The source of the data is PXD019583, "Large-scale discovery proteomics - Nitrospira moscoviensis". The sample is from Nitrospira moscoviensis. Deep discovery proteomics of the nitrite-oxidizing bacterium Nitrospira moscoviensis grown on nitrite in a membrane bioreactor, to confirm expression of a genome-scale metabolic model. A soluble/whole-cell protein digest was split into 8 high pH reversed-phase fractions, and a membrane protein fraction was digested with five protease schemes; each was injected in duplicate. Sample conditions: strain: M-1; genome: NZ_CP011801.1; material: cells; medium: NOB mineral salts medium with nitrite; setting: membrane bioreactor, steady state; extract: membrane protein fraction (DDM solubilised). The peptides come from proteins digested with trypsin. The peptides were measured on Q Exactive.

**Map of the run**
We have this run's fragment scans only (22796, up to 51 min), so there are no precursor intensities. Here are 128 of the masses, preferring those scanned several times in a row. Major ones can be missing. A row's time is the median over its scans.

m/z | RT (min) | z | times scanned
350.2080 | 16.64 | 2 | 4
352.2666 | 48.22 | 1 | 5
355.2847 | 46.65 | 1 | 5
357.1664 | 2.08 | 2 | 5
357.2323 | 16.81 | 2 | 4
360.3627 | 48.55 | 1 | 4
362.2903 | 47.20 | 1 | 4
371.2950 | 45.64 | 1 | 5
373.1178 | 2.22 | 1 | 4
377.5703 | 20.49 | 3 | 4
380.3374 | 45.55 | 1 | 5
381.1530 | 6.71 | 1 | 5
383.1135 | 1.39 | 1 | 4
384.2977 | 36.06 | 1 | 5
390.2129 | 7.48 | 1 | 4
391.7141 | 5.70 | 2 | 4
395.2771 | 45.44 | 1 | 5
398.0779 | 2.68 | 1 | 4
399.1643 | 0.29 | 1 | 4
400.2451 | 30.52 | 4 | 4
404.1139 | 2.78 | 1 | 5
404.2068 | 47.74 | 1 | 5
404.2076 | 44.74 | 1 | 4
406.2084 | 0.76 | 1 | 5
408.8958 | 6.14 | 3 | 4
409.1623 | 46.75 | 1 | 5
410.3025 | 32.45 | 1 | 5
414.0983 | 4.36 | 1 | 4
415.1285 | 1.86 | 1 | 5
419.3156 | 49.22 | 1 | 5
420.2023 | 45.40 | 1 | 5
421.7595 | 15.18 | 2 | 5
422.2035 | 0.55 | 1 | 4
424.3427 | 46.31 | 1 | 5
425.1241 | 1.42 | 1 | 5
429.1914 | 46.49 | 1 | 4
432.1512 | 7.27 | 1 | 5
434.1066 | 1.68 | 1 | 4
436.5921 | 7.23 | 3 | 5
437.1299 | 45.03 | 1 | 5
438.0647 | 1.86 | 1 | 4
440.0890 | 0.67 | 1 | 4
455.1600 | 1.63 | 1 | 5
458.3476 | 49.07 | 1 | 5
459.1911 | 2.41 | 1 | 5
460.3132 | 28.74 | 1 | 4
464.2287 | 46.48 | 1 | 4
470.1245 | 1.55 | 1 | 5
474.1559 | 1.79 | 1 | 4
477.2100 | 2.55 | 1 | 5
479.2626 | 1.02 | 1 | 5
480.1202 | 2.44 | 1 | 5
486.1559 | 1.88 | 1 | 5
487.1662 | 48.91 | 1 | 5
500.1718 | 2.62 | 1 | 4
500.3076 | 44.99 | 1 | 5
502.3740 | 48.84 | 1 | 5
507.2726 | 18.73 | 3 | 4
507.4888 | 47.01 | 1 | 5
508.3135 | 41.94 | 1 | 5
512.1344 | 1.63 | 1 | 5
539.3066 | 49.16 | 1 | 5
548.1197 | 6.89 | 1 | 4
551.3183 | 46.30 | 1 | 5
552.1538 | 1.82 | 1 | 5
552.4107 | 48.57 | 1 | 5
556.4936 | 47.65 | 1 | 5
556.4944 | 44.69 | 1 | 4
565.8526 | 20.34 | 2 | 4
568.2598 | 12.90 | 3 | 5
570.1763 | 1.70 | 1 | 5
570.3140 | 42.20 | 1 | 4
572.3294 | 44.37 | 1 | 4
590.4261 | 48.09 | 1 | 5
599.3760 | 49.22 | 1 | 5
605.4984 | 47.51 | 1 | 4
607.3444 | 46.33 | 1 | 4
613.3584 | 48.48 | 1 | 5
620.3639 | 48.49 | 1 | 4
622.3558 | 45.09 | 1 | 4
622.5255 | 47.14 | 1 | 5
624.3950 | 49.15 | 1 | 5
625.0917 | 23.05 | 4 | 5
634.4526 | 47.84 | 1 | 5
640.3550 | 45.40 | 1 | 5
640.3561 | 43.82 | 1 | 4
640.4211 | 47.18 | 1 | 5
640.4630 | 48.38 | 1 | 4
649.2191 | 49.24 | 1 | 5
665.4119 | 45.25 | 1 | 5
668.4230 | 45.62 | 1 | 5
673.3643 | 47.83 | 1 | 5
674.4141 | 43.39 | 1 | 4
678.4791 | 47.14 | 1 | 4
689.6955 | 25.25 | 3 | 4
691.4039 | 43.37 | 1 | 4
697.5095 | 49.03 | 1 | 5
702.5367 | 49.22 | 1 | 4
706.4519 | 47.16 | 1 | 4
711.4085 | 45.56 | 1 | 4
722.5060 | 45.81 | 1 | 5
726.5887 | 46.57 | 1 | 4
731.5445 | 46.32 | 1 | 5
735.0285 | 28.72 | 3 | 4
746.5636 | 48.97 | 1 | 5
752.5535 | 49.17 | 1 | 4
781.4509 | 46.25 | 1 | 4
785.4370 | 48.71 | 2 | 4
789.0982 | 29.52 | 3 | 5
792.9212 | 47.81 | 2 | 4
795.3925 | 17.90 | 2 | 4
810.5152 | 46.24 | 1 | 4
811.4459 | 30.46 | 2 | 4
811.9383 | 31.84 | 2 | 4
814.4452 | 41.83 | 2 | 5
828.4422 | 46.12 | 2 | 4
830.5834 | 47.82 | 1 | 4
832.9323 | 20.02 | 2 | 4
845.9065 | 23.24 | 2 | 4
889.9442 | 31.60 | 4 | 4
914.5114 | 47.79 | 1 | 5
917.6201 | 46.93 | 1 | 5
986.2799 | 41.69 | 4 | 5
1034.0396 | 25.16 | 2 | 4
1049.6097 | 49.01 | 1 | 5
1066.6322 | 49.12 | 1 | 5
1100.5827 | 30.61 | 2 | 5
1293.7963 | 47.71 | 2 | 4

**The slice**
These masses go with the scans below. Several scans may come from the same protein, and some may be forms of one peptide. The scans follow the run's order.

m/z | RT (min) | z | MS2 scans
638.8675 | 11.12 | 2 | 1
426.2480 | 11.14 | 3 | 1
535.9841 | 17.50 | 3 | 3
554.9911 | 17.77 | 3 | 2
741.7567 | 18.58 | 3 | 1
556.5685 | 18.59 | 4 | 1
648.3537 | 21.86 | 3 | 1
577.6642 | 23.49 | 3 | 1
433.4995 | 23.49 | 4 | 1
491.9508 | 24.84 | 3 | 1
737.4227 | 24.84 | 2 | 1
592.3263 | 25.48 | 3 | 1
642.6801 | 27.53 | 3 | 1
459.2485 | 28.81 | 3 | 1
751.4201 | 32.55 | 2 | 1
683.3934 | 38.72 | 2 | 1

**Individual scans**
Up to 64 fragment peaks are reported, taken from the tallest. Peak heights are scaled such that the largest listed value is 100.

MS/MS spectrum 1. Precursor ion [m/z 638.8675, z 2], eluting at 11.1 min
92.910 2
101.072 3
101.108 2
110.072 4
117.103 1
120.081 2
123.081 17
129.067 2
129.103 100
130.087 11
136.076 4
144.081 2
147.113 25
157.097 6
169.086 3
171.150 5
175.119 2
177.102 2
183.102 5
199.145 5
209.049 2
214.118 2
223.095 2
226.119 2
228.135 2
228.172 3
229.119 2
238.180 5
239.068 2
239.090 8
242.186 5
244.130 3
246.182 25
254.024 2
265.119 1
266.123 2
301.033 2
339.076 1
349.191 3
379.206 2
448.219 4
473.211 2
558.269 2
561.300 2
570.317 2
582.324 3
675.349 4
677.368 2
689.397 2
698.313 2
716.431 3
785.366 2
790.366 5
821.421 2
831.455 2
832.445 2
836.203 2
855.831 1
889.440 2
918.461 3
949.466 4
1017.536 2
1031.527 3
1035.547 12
Suggested sequence: IKGFDKQVDVK
Conf.: 0.99
Marked peaks:
92.910 2 ?
101.072 3 Imm-Q
101.108 2 Imm-K
110.072 4 ?
117.103 1 ?
120.081 2 Imm-F
123.081 17 ?
129.067 2 ?
129.103 100 y1-H2O
130.087 11 y1-NH3
136.076 4 ?
144.081 2 ?
147.113 25 y1
157.097 6 ?
169.086 3 ?
171.150 5 ?
175.119 2 ?
177.102 2 ?
183.102 5 ?
199.145 5 ?
209.049 2 ?
214.118 2 ?
223.095 2 ?
226.119 2 ?
228.135 2 ?
228.172 3 y2-H2O
229.119 2 ?
238.180 5 ?
239.068 2 ?
239.090 8 ?
242.186 5 b2
244.130 3 ?
246.182 25 y2
254.024 2 ?
265.119 1 ?
266.123 2 ?
301.033 2 ?
339.076 1 ?
349.191 3 ?
379.206 2 ?
448.219 4 internal-KGFD
473.211 2 ?
558.269 2 ?
561.300 2 b5
570.317 2 ?
582.324 3 y10^2
675.349 4 ?
677.368 2 ?
689.397 2 b6
698.313 2 ?
716.431 3 y6
785.366 2 ?
790.366 5 ?
821.421 2 ?
831.455 2 y7
832.445 2 ?
836.203 2 ?
855.831 1 ?
889.440 2 ?
918.461 3 ?
949.466 4 ?
1017.536 2 y9-H2O
1031.527 3 ?
1035.547 12 y9

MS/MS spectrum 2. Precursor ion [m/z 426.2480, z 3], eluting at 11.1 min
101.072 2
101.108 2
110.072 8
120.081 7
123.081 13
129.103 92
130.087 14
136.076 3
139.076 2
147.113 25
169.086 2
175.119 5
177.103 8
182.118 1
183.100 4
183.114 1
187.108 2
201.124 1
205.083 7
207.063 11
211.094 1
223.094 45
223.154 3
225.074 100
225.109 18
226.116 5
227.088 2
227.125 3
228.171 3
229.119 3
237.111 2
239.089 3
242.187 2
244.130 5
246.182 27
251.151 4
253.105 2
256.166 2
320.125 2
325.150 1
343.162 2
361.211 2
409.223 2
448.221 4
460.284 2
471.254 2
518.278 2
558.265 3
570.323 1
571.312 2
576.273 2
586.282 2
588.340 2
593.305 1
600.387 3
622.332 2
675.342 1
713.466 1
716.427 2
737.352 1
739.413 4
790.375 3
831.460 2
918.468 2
Same neutral mass as scan 1, in a different charge state and at about the same time. Recurring here: scan 1's b2, y1, y2, y6 and y7.
Suggested sequence: IKGFDKQVDVK
Conf.: 0.99
Marked peaks:
101.072 2 Imm-Q
101.108 2 Imm-K
110.072 8 ?
120.081 7 Imm-F
123.081 13 ?
129.103 92 y1-H2O
130.087 14 y1-NH3
136.076 3 ?
139.076 2 ?
147.113 25 y1
169.086 2 ?
175.119 5 ?
177.103 8 ?
182.118 1 ?
183.100 4 ?
183.114 1 ?
187.108 2 ?
201.124 1 ?
205.083 7 ?
207.063 11 ?
211.094 1 ?
223.094 45 ?
223.154 3 ?
225.074 100 ?
225.109 18 ?
226.116 5 ?
227.088 2 ?
227.125 3 ?
228.171 3 y2-H2O
229.119 3 ?
237.111 2 ?
239.089 3 ?
242.187 2 b2
244.130 5 ?
246.182 27 y2
251.151 4 ?
253.105 2 ?
256.166 2 ?
320.125 2 ?
325.150 1 ?
343.162 2 ?
361.211 2 y3
409.223 2 ?
448.221 4 ?
460.284 2 ?
471.254 2 ?
518.278 2 y9^2
558.265 3 ?
570.323 1 y5-H2O
571.312 2 y5-NH3
576.273 2 ?
586.282 2 ?
588.340 2 y5
593.305 1 ?
600.387 3 ?
622.332 2 ?
675.342 1 ?
713.466 1 ?
716.427 2 y6
737.352 1 ?
739.413 4 ?
790.375 3 ?
831.460 2 y7
918.468 2 ?

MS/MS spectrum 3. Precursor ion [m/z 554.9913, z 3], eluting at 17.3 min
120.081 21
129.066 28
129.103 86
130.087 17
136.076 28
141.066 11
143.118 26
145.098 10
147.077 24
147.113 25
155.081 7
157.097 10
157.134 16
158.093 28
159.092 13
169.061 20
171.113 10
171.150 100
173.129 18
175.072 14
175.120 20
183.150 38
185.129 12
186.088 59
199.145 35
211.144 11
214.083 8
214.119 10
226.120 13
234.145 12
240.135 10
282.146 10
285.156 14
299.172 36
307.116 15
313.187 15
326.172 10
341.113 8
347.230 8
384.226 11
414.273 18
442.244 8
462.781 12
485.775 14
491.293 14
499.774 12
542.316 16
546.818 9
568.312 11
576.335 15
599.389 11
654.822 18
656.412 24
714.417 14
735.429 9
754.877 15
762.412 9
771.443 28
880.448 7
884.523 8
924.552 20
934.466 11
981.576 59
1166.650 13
Suggested sequence: VVNAIGQPIDGK(+57.02)GPIK
Conf.: 0.70
Marked peaks:
120.081 21 ?
129.066 28 ?
129.103 86 y1-H2O
130.087 17 y1-NH3
136.076 28 ?
141.066 11 ?
143.118 26 ?
145.098 10 ?
147.077 24 ?
147.113 25 y1
155.081 7 ?
157.097 10 ?
157.134 16 ?
158.093 28 ?
159.092 13 ?
169.061 20 ?
171.113 10 ?
171.150 100 a2
173.129 18 ?
175.072 14 ?
175.120 20 ?
183.150 38 ?
185.129 12 ?
186.088 59 ?
199.145 35 b2
211.144 11 ?
214.083 8 ?
214.119 10 ?
226.120 13 ?
234.145 12 ?
240.135 10 ?
282.146 10 ?
285.156 14 internal-VNA
299.172 36 internal-NAI
307.116 15 ?
313.187 15 b3
326.172 10 internal-PID
341.113 8 ?
347.230 8 ?
384.226 11 b4
414.273 18 y4
442.244 8 ?
462.781 12 ?
485.775 14 ?
491.293 14 y9^2
499.774 12 ?
542.316 16 ?
546.818 9 ?
568.312 11 internal-PIDGK(+57.02)
576.335 15 ?
599.389 11 y5
654.822 18 ?
656.412 24 y6
714.417 14 ?
735.429 9 ?
754.877 15 ?
762.412 9 b8-NH3
771.443 28 y7
880.448 7 ?
884.523 8 y8
924.552 20 ?
934.466 11 ?
981.576 59 y9
1166.650 13 y11

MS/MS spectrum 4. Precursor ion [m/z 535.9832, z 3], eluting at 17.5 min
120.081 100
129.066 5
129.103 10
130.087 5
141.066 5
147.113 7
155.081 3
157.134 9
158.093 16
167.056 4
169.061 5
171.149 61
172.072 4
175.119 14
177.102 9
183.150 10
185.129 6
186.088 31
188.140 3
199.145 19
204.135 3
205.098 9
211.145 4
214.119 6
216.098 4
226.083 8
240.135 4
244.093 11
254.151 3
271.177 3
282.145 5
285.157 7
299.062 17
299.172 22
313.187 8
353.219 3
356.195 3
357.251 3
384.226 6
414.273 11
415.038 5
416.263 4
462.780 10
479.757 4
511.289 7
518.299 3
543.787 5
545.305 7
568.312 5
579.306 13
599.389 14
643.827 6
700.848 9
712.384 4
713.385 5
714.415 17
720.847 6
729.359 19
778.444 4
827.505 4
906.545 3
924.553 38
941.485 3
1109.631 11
Suggested sequence: VVNAIGQPIDGKGPIK
Conf.: 0.99
Marked peaks:
120.081 100 ?
129.066 5 ?
129.103 10 y1-H2O
130.087 5 y1-NH3
141.066 5 ?
147.113 7 y1
155.081 3 ?
157.134 9 ?
158.093 16 ?
167.056 4 ?
169.061 5 ?
171.149 61 a2
172.072 4 ?
175.119 14 ?
177.102 9 ?
183.150 10 ?
185.129 6 ?
186.088 31 ?
188.140 3 ?
199.145 19 b2
204.135 3 ?
205.098 9 ?
211.145 4 ?
214.119 6 ?
216.098 4 ?
226.083 8 ?
240.135 4 ?
244.093 11 ?
254.151 3 ?
271.177 3 ?
282.145 5 ?
285.157 7 internal-VNA
299.062 17 ?
299.172 22 internal-NAI
313.187 8 b3
353.219 3 ?
356.195 3 internal-NAIG
357.251 3 y3
384.226 6 b4
414.273 11 y4
415.038 5 ?
416.263 4 ?
462.780 10 y9^2
479.757 4 ?
511.289 7 internal-PIDGK
518.299 3 y10-NH3^2
543.787 5 ?
545.305 7 ?
568.312 5 internal-PIDGKG
579.306 13 ?
599.389 14 y6
643.827 6 ?
700.848 9 ?
712.384 4 ?
713.385 5 ?
714.415 17 y7
720.847 6 ?
729.359 19 ?
778.444 4 ?
827.505 4 y8
906.545 3 y9-H2O
924.553 38 y9
941.485 3 ?
1109.631 11 y11

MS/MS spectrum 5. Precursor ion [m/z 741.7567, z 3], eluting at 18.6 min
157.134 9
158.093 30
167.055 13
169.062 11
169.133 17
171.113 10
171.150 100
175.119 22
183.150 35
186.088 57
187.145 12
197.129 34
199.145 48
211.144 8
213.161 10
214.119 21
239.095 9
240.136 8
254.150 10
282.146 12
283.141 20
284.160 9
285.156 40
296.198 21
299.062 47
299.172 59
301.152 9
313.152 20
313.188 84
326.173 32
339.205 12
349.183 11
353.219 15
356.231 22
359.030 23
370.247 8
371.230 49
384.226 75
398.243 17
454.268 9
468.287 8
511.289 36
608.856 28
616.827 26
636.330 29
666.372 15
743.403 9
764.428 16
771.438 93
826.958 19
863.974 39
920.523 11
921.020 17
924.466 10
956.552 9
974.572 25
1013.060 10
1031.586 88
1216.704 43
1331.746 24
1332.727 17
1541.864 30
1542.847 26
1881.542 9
Compared with scan 4, this peptide measures about 617.32 Da heavier. The peaks in common include scan 4's b2, b3 and b4. Shifted by that mass: scan 4's y1 to 764.428 (y7 here), y3 to 974.572 (y9 here), y4 to 1031.586 (y10 here), y6 to 1216.704 (y12 here), y7 to 1331.746 (y13 here).
Suggested sequence: VVNAIGQPIDGKGPIKSSLSSR
Conf.: 0.99
Marked peaks:
157.134 9 ?
158.093 30 y1-NH3
167.055 13 ?
169.062 11 ?
169.133 17 ?
171.113 10 internal-IG
171.150 100 a2
175.119 22 y1
183.150 35 internal-PI-CO
186.088 57 internal-NA
187.145 12 ?
197.129 34 ?
199.145 48 b2
211.144 8 internal-PI
213.161 10 ?
214.119 21 internal-VN
239.095 9 ?
240.136 8 ?
254.150 10 ?
282.146 12 ?
283.141 20 internal-GQP
284.160 9 ?
285.156 40 internal-VNA
296.198 21 ?
299.062 47 ?
299.172 59 internal-NAI
301.152 9 internal-DGK
313.152 20 ?
313.188 84 b3
326.173 32 internal-PID
339.205 12 internal-QPI
349.183 11 y3
353.219 15 ?
356.231 22 a4
359.030 23 ?
370.247 8 ?
371.230 49 ?
384.226 75 b4
398.243 17 internal-VNAI
454.268 9 ?
468.287 8 ?
511.289 36 internal-PIDGK
608.856 28 y12^2
616.827 26 ?
636.330 29 y6
666.372 15 y13^2
743.403 9 ?
764.428 16 y7
771.438 93 y15^2
826.958 19 y16-NH3^2
863.974 39 y17^2
920.523 11 y18^2
921.020 17 y18^2 isotope
924.466 10 ?
956.552 9 y9-H2O
974.572 25 y9
1013.060 10 y20^2
1031.586 88 y10
1216.704 43 y12
1331.746 24 y13
1332.727 17 ?
1541.864 30 y15
1542.847 26 ?
1881.542 9 ?

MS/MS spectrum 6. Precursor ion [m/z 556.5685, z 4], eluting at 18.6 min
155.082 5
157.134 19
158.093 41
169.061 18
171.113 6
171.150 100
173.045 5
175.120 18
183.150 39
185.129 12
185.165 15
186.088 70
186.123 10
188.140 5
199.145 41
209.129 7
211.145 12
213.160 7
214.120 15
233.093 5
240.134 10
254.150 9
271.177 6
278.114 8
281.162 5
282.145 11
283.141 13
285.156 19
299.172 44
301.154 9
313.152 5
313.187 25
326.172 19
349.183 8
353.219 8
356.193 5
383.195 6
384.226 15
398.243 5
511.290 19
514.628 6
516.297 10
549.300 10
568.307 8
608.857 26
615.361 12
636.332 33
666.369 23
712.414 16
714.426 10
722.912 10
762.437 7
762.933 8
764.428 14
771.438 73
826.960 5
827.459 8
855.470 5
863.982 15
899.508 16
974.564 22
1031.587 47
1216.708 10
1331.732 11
Same neutral mass as scan 5, at another charge and at about the same time. Shared peaks include scan 5's y9, y10, y12, y12^2, y13, y13^2, y15^2 and y17^2.
Suggested sequence: VVNAIGQPIDGKGPIKSSLSSR
Conf.: 0.99
Marked peaks:
155.082 5 internal-GP
157.134 19 internal-AI-CO
158.093 41 y1-NH3
169.061 18 ?
171.113 6 internal-IG
171.150 100 a2
173.045 5 ?
175.120 18 y1
183.150 39 internal-PI-CO
185.129 12 internal-AI
185.165 15 ?
186.088 70 internal-NA
186.123 10 internal-GK
188.140 5 ?
199.145 41 b2
209.129 7 ?
211.145 12 internal-PI
213.160 7 ?
214.120 15 internal-VN
233.093 5 ?
240.134 10 ?
254.150 9 ?
271.177 6 ?
278.114 8 ?
281.162 5 ?
282.145 11 ?
283.141 13 internal-GQP
285.156 19 internal-VNA
299.172 44 internal-NAI
301.154 9 internal-DGK
313.152 5 ?
313.187 25 b3
326.172 19 internal-PID
349.183 8 y3
353.219 8 ?
356.193 5 internal-NAIG
383.195 6 internal-PIDG
384.226 15 b4
398.243 5 internal-VNAI
511.290 19 internal-PIDGK
514.628 6 y15^3
516.297 10 y10^2
549.300 10 y5
568.307 8 internal-PIDGKG
608.857 26 y12^2
615.361 12 ?
636.332 33 y6
666.369 23 y13^2
712.414 16 ?
714.426 10 ?
722.912 10 y14^2
762.437 7 y15-H2O^2
762.933 8 y15-H2O^2 isotope
764.428 14 y7
771.438 73 y15^2
826.960 5 y16-NH3^2
827.459 8 y16-NH3^2 isotope
855.470 5 y17-NH3^2
863.982 15 y17^2
899.508 16 ?
974.564 22 y9
1031.587 47 y10
1216.708 10 y12
1331.732 11 y13

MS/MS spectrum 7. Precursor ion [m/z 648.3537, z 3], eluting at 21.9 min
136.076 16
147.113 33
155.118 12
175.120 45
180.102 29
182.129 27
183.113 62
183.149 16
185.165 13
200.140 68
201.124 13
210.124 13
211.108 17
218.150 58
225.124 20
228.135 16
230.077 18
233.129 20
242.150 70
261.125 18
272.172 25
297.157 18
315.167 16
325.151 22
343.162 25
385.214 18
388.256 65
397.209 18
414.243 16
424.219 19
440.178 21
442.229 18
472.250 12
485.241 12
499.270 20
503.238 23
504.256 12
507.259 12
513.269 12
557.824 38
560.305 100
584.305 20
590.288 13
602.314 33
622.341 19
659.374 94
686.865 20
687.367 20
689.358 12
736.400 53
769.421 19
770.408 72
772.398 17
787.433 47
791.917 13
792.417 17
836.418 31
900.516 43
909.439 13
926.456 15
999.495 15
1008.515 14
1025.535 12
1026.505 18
Suggested sequence: QVDVKETGSVIQVGDGIAK
Conf.: 0.99
Marked peaks:
136.076 16 ?
147.113 33 y1
155.118 12 ?
175.120 45 ?
180.102 29 ?
182.129 27 ?
183.113 62 ?
183.149 16 ?
185.165 13 ?
200.140 68 a2
201.124 13 y2-NH3
210.124 13 b2-H2O
211.108 17 b2-NH3
218.150 58 y2
225.124 20 ?
228.135 16 b2
230.077 18 internal-GDG
233.129 20 ?
242.150 70 internal-IQ
261.125 18 ?
272.172 25 ?
297.157 18 ?
315.167 16 a3
325.151 22 b3-H2O
343.162 25 b3
385.214 18 y8-H2O^2
388.256 65 y4
397.209 18 ?
414.243 16 ?
424.219 19 b4-H2O
440.178 21 ?
442.229 18 b4
472.250 12 ?
485.241 12 ?
499.270 20 ?
503.238 23 ?
504.256 12 ?
507.259 12 ?
513.269 12 b10-H2O^2
557.824 38 ?
560.305 100 y6
584.305 20 ?
590.288 13 ?
602.314 33 ?
622.341 19 ?
659.374 94 y7
686.865 20 ?
687.367 20 y14^2
689.358 12 ?
736.400 53 ?
769.421 19 y8-H2O
770.408 72 y8-NH3
772.398 17 ?
787.433 47 y8
791.917 13 ?
792.417 17 ?
836.418 31 ?
900.516 43 y9
909.439 13 ?
926.456 15 b9-H2O
999.495 15 ?
1008.515 14 ?
1025.535 12 b10-H2O
1026.505 18 b10-NH3

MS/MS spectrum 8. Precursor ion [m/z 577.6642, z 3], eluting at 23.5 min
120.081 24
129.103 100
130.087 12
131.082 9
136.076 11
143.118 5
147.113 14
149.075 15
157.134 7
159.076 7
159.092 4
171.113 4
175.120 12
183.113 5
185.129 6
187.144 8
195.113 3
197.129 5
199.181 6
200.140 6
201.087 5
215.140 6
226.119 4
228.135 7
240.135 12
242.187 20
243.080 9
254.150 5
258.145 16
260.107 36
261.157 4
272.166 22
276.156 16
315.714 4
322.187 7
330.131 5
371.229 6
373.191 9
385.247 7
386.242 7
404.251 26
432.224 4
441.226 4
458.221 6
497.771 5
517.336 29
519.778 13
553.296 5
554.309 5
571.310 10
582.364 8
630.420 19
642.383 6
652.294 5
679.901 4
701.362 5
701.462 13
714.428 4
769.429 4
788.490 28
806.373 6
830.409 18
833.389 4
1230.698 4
Suggested sequence: MQIKAEEISAIIKEK
Conf.: 0.99
Marked peaks:
120.081 24 ?
129.103 100 y1-H2O
130.087 12 y1-NH3
131.082 9 ?
136.076 11 ?
143.118 5 ?
147.113 14 y1
149.075 15 ?
157.134 7 ?
159.076 7 ?
159.092 4 ?
171.113 4 ?
175.120 12 ?
183.113 5 ?
185.129 6 ?
187.144 8 ?
195.113 3 ?
197.129 5 ?
199.181 6 ?
200.140 6 ?
201.087 5 ?
215.140 6 ?
226.119 4 ?
228.135 7 ?
240.135 12 ?
242.187 20 ?
243.080 9 b2-NH3
254.150 5 ?
258.145 16 y2-H2O
260.107 36 b2
261.157 4 ?
272.166 22 ?
276.156 16 y2
315.714 4 y5^2
322.187 7 ?
330.131 5 internal-AEE
371.229 6 internal-IKE
373.191 9 b3
385.247 7 internal-ISAI
386.242 7 y3-H2O
404.251 26 y3
432.224 4 ?
441.226 4 ?
458.221 6 ?
497.771 5 ?
517.336 29 y4
519.778 13 ?
553.296 5 ?
554.309 5 b5-H2O
571.310 10 ?
582.364 8 ?
630.420 19 y5
642.383 6 ?
652.294 5 ?
679.901 4 y12^2
701.362 5 b6
701.462 13 y6
714.428 4 ?
769.429 4 ?
788.490 28 y7
806.373 6 ?
830.409 18 b7
833.389 4 ?
1230.698 4 y11

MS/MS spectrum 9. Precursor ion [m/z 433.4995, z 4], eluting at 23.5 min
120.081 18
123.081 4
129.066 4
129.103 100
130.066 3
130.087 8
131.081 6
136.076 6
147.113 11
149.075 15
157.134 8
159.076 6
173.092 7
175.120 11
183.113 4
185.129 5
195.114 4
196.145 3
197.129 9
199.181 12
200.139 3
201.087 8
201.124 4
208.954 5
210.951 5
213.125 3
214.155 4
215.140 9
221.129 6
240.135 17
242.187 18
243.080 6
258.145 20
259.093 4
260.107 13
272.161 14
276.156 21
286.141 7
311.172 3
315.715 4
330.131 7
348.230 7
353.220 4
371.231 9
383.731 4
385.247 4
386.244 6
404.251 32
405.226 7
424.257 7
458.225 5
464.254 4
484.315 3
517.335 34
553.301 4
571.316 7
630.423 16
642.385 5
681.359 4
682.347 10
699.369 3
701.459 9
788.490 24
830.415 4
The same neutral mass as scan 8, in a different charge state and at about the same time. The peaks in common include that scan's y1, y2, y3, y4, y5, y5^2, y6 and y7.
Suggested sequence: MQIKAEEISAIIKEK
Conf.: 0.99
Marked peaks:
120.081 18 ?
123.081 4 ?
129.066 4 ?
129.103 100 y1-H2O
130.066 3 y2-NH3^2
130.087 8 y1-NH3
131.081 6 ?
136.076 6 ?
147.113 11 y1
149.075 15 ?
157.134 8 ?
159.076 6 ?
173.092 7 ?
175.120 11 ?
183.113 4 ?
185.129 5 ?
195.114 4 ?
196.145 3 ?
197.129 9 ?
199.181 12 ?
200.139 3 ?
201.087 8 ?
201.124 4 ?
208.954 5 ?
210.951 5 ?
213.125 3 ?
214.155 4 ?
215.140 9 ?
221.129 6 ?
240.135 17 ?
242.187 18 ?
243.080 6 b2-NH3
258.145 20 y2-H2O
259.093 4 ?
260.107 13 b2
272.161 14 internal-ISA
276.156 21 y2
286.141 7 ?
311.172 3 ?
315.715 4 y5^2
330.131 7 internal-AEE
348.230 7 ?
353.220 4 internal-IKE-H2O
371.231 9 internal-IKE
383.731 4 ?
385.247 4 internal-ISAI
386.244 6 y3-H2O
404.251 32 y3
405.226 7 ?
424.257 7 ?
458.225 5 internal-KAEE
464.254 4 ?
484.315 3 internal-IIKE
517.335 34 y4
553.301 4 ?
571.316 7 ?
630.423 16 y5
642.385 5 ?
681.359 4 ?
682.347 10 ?
699.369 3 ?
701.459 9 y6
788.490 24 y7
830.415 4 b7

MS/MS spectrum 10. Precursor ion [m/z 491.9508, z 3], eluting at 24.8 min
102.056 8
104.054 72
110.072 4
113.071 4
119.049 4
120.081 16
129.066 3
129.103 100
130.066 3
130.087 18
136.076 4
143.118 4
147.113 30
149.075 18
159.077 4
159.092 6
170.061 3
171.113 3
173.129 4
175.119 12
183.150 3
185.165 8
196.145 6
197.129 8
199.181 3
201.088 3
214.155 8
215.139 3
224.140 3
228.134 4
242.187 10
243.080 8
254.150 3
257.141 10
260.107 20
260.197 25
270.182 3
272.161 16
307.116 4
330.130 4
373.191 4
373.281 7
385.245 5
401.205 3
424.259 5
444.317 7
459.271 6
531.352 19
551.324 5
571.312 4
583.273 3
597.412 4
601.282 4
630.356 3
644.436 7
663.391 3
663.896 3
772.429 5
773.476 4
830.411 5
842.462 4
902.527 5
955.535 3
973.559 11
Against scan 9, the neutral mass is about 257.14 Da lighter. The peaks in common include scan 9's b2, b7 and y1. Moved by the same mass: scan 9's y4 to 260.197 (y2 here), y5 to 373.281 (y3 here), y6 to 444.317 (y4 here), y7 to 531.352 (y5 here).
Suggested sequence: MQIKAEEISAIIK
Conf.: 0.99
Marked peaks:
102.056 8 Imm-E
104.054 72 Imm-M
110.072 4 ?
113.071 4 ?
119.049 4 ?
120.081 16 ?
129.066 3 ?
129.103 100 y1-H2O
130.066 3 ?
130.087 18 y1-NH3
136.076 4 ?
143.118 4 ?
147.113 30 y1
149.075 18 ?
159.077 4 internal-SA
159.092 6 ?
170.061 3 ?
171.113 3 ?
173.129 4 ?
175.119 12 ?
183.150 3 ?
185.165 8 ?
196.145 6 ?
197.129 8 ?
199.181 3 ?
201.088 3 internal-AE
214.155 8 ?
215.139 3 ?
224.140 3 ?
228.134 4 ?
242.187 10 y2-H2O
243.080 8 b2-NH3
254.150 3 internal-ISA-H2O
257.141 10 ?
260.107 20 b2
260.197 25 y2
270.182 3 ?
272.161 16 internal-ISA
307.116 4 ?
330.130 4 internal-AEE
373.191 4 b3
373.281 7 y3
385.245 5 internal-ISAI
401.205 3 internal-EISA
424.259 5 ?
444.317 7 y4
459.271 6 ?
531.352 19 y5
551.324 5 ?
571.312 4 ?
583.273 3 ?
597.412 4 ?
601.282 4 ?
630.356 3 ?
644.436 7 y6
663.391 3 y12-NH3^2
663.896 3 y12-NH3^2 isotope
772.429 5 ?
773.476 4 y7
830.411 5 b7
842.462 4 ?
902.527 5 y8
955.535 3 ?
973.559 11 y9

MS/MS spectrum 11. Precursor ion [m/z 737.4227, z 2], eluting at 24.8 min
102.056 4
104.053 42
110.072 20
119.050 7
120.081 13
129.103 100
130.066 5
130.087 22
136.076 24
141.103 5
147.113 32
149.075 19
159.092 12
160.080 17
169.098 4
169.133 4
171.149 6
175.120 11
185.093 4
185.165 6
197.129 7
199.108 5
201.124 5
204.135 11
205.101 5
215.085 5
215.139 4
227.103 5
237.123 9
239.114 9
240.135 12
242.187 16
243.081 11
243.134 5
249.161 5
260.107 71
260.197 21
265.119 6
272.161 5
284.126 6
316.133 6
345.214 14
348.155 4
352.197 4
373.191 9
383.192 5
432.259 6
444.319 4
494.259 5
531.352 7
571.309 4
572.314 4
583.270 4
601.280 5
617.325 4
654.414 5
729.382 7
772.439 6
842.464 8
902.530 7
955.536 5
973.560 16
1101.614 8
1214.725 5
Same neutral mass as scan 10, at another charge and at about the same time. Shared peaks include that scan's b2, b3, y1, y2, y4, y5 and y9.
Suggested sequence: MQIKAEEISAIIK
Conf.: 0.99
Marked peaks:
102.056 4 Imm-E
104.053 42 Imm-M
110.072 20 ?
119.050 7 ?
120.081 13 ?
129.103 100 y1-H2O
130.066 5 ?
130.087 22 y1-NH3
136.076 24 ?
141.103 5 ?
147.113 32 y1
149.075 19 ?
159.092 12 ?
160.080 17 ?
169.098 4 ?
169.133 4 ?
171.149 6 ?
175.120 11 ?
185.093 4 ?
185.165 6 ?
197.129 7 ?
199.108 5 ?
201.124 5 ?
204.135 11 ?
205.101 5 ?
215.085 5 ?
215.139 4 ?
227.103 5 ?
237.123 9 ?
239.114 9 ?
240.135 12 ?
242.187 16 y2-H2O
243.081 11 b2-NH3
243.134 5 ?
249.161 5 ?
260.107 71 b2
260.197 21 y2
265.119 6 ?
272.161 5 internal-ISA
284.126 6 ?
316.133 6 ?
345.214 14 ?
348.155 4 ?
352.197 4 ?
373.191 9 b3
383.192 5 ?
432.259 6 ?
444.319 4 y4
494.259 5 ?
531.352 7 y5
571.309 4 ?
572.314 4 ?
583.270 4 ?
601.280 5 ?
617.325 4 ?
654.414 5 ?
729.382 7 ?
772.439 6 ?
842.464 8 ?
902.530 7 ?
955.536 5 ?
973.560 16 y9
1101.614 8 ?
1214.725 5 ?

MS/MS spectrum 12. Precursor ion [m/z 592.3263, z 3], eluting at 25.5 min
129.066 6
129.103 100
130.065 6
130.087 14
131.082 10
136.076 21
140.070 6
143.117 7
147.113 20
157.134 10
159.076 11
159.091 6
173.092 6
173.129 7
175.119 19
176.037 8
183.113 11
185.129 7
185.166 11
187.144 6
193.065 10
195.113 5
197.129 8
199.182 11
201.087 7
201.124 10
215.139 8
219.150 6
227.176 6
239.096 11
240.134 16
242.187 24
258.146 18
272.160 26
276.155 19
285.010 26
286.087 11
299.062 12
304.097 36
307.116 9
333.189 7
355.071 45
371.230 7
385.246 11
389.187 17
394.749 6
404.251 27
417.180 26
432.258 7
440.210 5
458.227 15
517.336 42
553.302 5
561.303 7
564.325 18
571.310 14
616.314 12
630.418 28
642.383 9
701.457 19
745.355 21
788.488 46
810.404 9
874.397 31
Compared with scan 8, the neutral mass is about 43.99 Da heavier. Shared peaks include that scan's y1, y2, y3, y4, y5, y6 and y7. Moved by the same mass: scan 8's b2 to 304.097, b3 to 417.180, b6 to 745.355, b7 to 874.397.
Suggested sequence: (+27.99)-M(+15.99)QIKAEEISAIIKEK
Conf.: 0.90
Marked peaks:
129.066 6 ?
129.103 100 y1-H2O
130.065 6 ?
130.087 14 y1-NH3
131.082 10 ?
136.076 21 ?
140.070 6 ?
143.117 7 ?
147.113 20 y1
157.134 10 ?
159.076 11 ?
159.091 6 ?
173.092 6 ?
173.129 7 ?
175.119 19 ?
176.037 8 b1
183.113 11 ?
185.129 7 ?
185.166 11 ?
187.144 6 ?
193.065 10 ?
195.113 5 ?
197.129 8 ?
199.182 11 ?
201.087 7 ?
201.124 10 ?
215.139 8 ?
219.150 6 ?
227.176 6 ?
239.096 11 ?
240.134 16 ?
242.187 24 ?
258.146 18 y2-H2O
272.160 26 internal-ISA
276.155 19 y2
285.010 26 ?
286.087 11 b2-H2O
299.062 12 ?
304.097 36 b2
307.116 9 ?
333.189 7 ?
355.071 45 ?
371.230 7 internal-IKE
385.246 11 internal-ISAI
389.187 17 a3
394.749 6 y7^2
404.251 27 y3
417.180 26 b3
432.258 7 ?
440.210 5 ?
458.227 15 internal-KAEE
517.336 42 y4
553.302 5 ?
561.303 7 ?
564.325 18 ?
571.310 14 ?
616.314 12 b5
630.418 28 y5
642.383 9 ?
701.457 19 y6
745.355 21 b6
788.488 46 y7
810.404 9 b7-CH4SO
874.397 31 b7

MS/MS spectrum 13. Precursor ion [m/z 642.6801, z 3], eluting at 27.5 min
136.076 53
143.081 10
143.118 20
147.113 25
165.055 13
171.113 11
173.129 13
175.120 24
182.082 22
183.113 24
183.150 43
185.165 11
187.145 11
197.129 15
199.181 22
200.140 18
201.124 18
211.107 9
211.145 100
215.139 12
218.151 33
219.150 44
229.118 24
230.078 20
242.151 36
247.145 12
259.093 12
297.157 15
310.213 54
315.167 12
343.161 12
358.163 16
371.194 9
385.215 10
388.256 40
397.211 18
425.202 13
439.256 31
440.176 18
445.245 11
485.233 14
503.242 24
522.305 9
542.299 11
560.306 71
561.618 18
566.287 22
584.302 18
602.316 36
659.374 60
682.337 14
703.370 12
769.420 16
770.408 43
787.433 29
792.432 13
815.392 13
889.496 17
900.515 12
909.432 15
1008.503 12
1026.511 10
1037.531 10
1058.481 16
Relative to scan 7, the neutral mass is about 17.02 Da lighter. Recurring here: scan 7's y1, y2, y4, y6, y7, y8 and y9. Moved by the same mass: that scan's b2 to 211.107, b4 to 425.202.
Suggested sequence: (-17.03)-QVDVKETGSVIQVGDGIAK
Conf.: 0.99
Marked peaks:
136.076 53 ?
143.081 10 ?
143.118 20 ?
147.113 25 y1
165.055 13 ?
171.113 11 ?
173.129 13 ?
175.120 24 ?
182.082 22 ?
183.113 24 a2
183.150 43 ?
185.165 11 ?
187.145 11 ?
197.129 15 ?
199.181 22 ?
200.140 18 y2-H2O
201.124 18 y2-NH3
211.107 9 b2
211.145 100 ?
215.139 12 ?
218.151 33 y2
219.150 44 ?
229.118 24 ?
230.078 20 internal-GDG
242.151 36 internal-GIA
247.145 12 ?
259.093 12 ?
297.157 15 ?
310.213 54 ?
315.167 12 ?
343.161 12 internal-GDGI
358.163 16 ?
371.194 9 ?
385.215 10 y8-H2O^2
388.256 40 y4
397.211 18 a4
425.202 13 b4
439.256 31 ?
440.176 18 ?
445.245 11 ?
485.233 14 ?
503.242 24 ?
522.305 9 ?
542.299 11 y6-H2O
560.306 71 y6
561.618 18 ?
566.287 22 ?
584.302 18 ?
602.316 36 ?
659.374 60 y7
682.337 14 b6
703.370 12 b14-H2O^2
769.420 16 y8-H2O
770.408 43 y8-NH3
787.433 29 y8
792.432 13 y16-NH3^2
815.392 13 ?
889.496 17 ?
900.515 12 y9
909.432 15 b9-H2O
1008.503 12 b10-H2O
1026.511 10 b10
1037.531 10 ?
1058.481 16 ?

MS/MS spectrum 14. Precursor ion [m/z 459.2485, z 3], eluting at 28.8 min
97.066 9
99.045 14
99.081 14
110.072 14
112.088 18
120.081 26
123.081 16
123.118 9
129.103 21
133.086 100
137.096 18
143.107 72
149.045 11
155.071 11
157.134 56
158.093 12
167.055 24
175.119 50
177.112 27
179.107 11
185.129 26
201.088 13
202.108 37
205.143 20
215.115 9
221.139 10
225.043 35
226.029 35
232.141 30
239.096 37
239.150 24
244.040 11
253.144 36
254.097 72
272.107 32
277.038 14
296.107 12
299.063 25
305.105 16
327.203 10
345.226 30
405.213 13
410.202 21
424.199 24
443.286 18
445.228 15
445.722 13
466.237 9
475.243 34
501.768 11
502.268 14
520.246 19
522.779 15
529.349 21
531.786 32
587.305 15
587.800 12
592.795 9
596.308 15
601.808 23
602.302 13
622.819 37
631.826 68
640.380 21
Suggested sequence: IAEIPVGEALIGR and a calcium ion in place of two protons (+37.947 Da), position not fixed by the fragments
Conf.: 0.90
Marked peaks:
97.066 9 ?
99.045 14 ?
99.081 14 ?
110.072 14 ?
112.088 18 Imm-R-NH3
120.081 26 ?
123.081 16 ?
123.118 9 ?
129.103 21 ?
133.086 100 ?
137.096 18 ?
143.107 72 ?
149.045 11 ?
155.071 11 ?
157.134 56 a2
158.093 12 y1-NH3
167.055 24 ?
175.119 50 y1
177.112 27 ?
179.107 11 ?
185.129 26 b2
201.088 13 ?
202.108 37 ?
205.143 20 ?
215.115 9 y2-NH3
221.139 10 ?
225.043 35 ?
226.029 35 ?
232.141 30 y2
239.096 37 ?
239.150 24 ?
244.040 11 ?
253.144 36 ?
254.097 72 ?
272.107 32 ?
277.038 14 ?
296.107 12 ?
299.063 25 ?
305.105 16 ?
327.203 10 ?
345.226 30 y3
405.213 13 ?
410.202 21 ?
424.199 24 ?
443.286 18 ?
445.228 15 ?
445.722 13 ?
466.237 9 y9-H2O^2
475.243 34 y9^2
501.768 11 ?
502.268 14 ?
520.246 19 ?
522.779 15 y10-H2O^2
529.349 21 y5
531.786 32 y10^2
587.305 15 y11-H2O^2
587.800 12 y11-NH3^2
592.795 9 ?
596.308 15 y11^2
601.808 23 ?
602.302 13 ?
622.819 37 y12-H2O^2
631.826 68 y12^2
640.380 21 ?

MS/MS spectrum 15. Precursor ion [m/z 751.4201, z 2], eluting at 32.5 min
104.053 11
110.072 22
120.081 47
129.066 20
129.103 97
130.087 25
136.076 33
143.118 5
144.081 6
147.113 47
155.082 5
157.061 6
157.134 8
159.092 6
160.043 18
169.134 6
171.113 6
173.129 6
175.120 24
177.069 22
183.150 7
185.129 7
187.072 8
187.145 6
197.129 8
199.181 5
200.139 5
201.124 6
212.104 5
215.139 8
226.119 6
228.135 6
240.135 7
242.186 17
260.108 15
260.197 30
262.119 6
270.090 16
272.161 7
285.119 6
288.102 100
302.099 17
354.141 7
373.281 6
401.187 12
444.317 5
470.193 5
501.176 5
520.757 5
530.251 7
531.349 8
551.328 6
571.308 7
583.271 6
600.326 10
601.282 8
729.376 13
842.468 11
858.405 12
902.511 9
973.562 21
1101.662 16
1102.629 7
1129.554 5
Compared with scan 11, this peptide measures about 27.99 Da heavier. Recurring here: scan 11's y1, y2, y4, y5 and y9. Shifted by that mass: scan 11's b2 to 288.102, b3 to 401.187.
Suggested sequence: (+27.99)-MQIKAEEISAIIK
Conf.: 0.85
Marked peaks:
104.053 11 Imm-M
110.072 22 ?
120.081 47 ?
129.066 20 ?
129.103 97 y1-H2O
130.087 25 y1-NH3
136.076 33 ?
143.118 5 ?
144.081 6 ?
147.113 47 y1
155.082 5 ?
157.061 6 ?
157.134 8 internal-AI-CO
159.092 6 ?
160.043 18 b1
169.134 6 ?
171.113 6 ?
173.129 6 internal-IS-CO
175.120 24 ?
177.069 22 ?
183.150 7 ?
185.129 7 internal-AI
187.072 8 ?
187.145 6 ?
197.129 8 ?
199.181 5 ?
200.139 5 internal-KA
201.124 6 internal-IS
212.104 5 ?
215.139 8 ?
226.119 6 ?
228.135 6 ?
240.135 7 ?
242.186 17 y2-H2O
260.108 15 a2
260.197 30 y2
262.119 6 ?
270.090 16 b2-H2O
272.161 7 internal-ISA
285.119 6 ?
288.102 100 b2
302.099 17 ?
354.141 7 ?
373.281 6 y3
401.187 12 b3
444.317 5 y4
470.193 5 ?
501.176 5 ?
520.757 5 b9-H2O^2
530.251 7 ?
531.349 8 y5
551.328 6 y10^2
571.308 7 ?
583.271 6 ?
600.326 10 b5
601.282 8 ?
729.376 13 ?
842.468 11 ?
858.405 12 b7
902.511 9 y8
973.562 21 y9
1101.662 16 y10
1102.629 7 ?
1129.554 5 b10

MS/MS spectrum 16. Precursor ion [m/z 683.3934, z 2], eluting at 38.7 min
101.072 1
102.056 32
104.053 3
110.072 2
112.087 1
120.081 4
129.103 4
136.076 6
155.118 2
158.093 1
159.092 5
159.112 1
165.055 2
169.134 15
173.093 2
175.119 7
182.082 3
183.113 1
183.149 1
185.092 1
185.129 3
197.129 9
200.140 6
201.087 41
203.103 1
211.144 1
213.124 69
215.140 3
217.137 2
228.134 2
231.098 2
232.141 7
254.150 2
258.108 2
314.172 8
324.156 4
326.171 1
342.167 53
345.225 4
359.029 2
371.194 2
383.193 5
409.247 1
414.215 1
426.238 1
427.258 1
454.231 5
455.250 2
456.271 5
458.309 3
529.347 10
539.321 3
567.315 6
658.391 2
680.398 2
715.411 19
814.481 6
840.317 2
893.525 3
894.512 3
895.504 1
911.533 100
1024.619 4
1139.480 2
Against scan 14, this peptide measures about 9.95 Da lighter. Shared peaks include scan 14's y1, y2, y3 and y5.
Suggested sequence: (+27.99)-IAEIPVGEALIGR
Conf.: 0.85
Marked peaks:
101.072 1 ?
102.056 32 Imm-E
104.053 3 ?
110.072 2 ?
112.087 1 Imm-R-NH3
120.081 4 ?
129.103 4 ?
136.076 6 ?
155.118 2 ?
158.093 1 y1-NH3
159.092 5 ?
159.112 1 ?
165.055 2 ?
169.134 15 internal-PV-CO
173.093 2 internal-AE-CO
175.119 7 y1
182.082 3 ?
183.113 1 ?
183.149 1 internal-IP-CO
185.092 1 ?
185.129 3 a2
197.129 9 internal-PV
200.140 6 ?
201.087 41 internal-AE
203.103 1 ?
211.144 1 internal-IP
213.124 69 b2
215.140 3 ?
217.137 2 ?
228.134 2 ?
231.098 2 ?
232.141 7 y2
254.150 2 internal-PVG
258.108 2 internal-GEA
314.172 8 a3
324.156 4 b3-H2O
326.171 1 ?
342.167 53 b3
345.225 4 y3
359.029 2 ?
371.194 2 internal-GEAL
383.193 5 internal-PVGE
409.247 1 ?
414.215 1 ?
426.238 1 ?
427.258 1 a4
454.231 5 internal-PVGEA
455.250 2 b4
456.271 5 y9^2
458.309 3 y4
529.347 10 y5
539.321 3 ?
567.315 6 internal-PVGEAL
658.391 2 y6
680.398 2 ?
715.411 19 y7
814.481 6 y8
840.317 2 ?
893.525 3 y9-H2O
894.512 3 y9-NH3
895.504 1 ?
911.533 100 y9
1024.619 4 y10
1139.480 2 ?

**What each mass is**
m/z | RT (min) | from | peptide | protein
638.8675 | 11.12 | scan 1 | IKGFDKQVDVK | atpA
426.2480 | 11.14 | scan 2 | IKGFDKQVDVK | atpA
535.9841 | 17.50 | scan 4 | VVNAIGQPIDGKGPIK | atpA
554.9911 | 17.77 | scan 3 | VVNAIGQPIDGK(+57.02)GPIK (uncertain) | atpA, if the peptide is right
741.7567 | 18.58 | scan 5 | VVNAIGQPIDGKGPIKSSLSSR | atpA
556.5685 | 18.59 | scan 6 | VVNAIGQPIDGKGPIKSSLSSR | atpA
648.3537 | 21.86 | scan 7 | QVDVKETGSVIQVGDGIAK | atpA
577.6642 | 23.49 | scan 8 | MQIKAEEISAIIKEK | atpA
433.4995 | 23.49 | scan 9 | MQIKAEEISAIIKEK | atpA
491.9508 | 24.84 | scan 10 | MQIKAEEISAIIK | atpA
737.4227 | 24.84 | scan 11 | MQIKAEEISAIIK | atpA
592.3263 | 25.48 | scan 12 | (+27.99)-M(+15.99)QIKAEEISAIIKEK | atpA
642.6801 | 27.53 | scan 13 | (-17.03)-QVDVKETGSVIQVGDGIAK | atpA
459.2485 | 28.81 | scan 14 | IAEIPVGEALIGR plus a calcium ion in place of two protons (+37.947 Da), site not determined | atpA
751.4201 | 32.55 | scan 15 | (+27.99)-MQIKAEEISAIIK | atpA
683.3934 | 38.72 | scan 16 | (+27.99)-IAEIPVGEALIGR | atpA

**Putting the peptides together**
- Scans 1, 2, 4, 5, 6, 7, 8, 9, 10, 11, 12, 13, 14, 15 and 16: 7 peptides of ATP synthase subunit alpha (atpA, A0A0K2G725). These scans cover residues 1-40 and 94-128 of its 505 residues. Scan 3 may belong here too.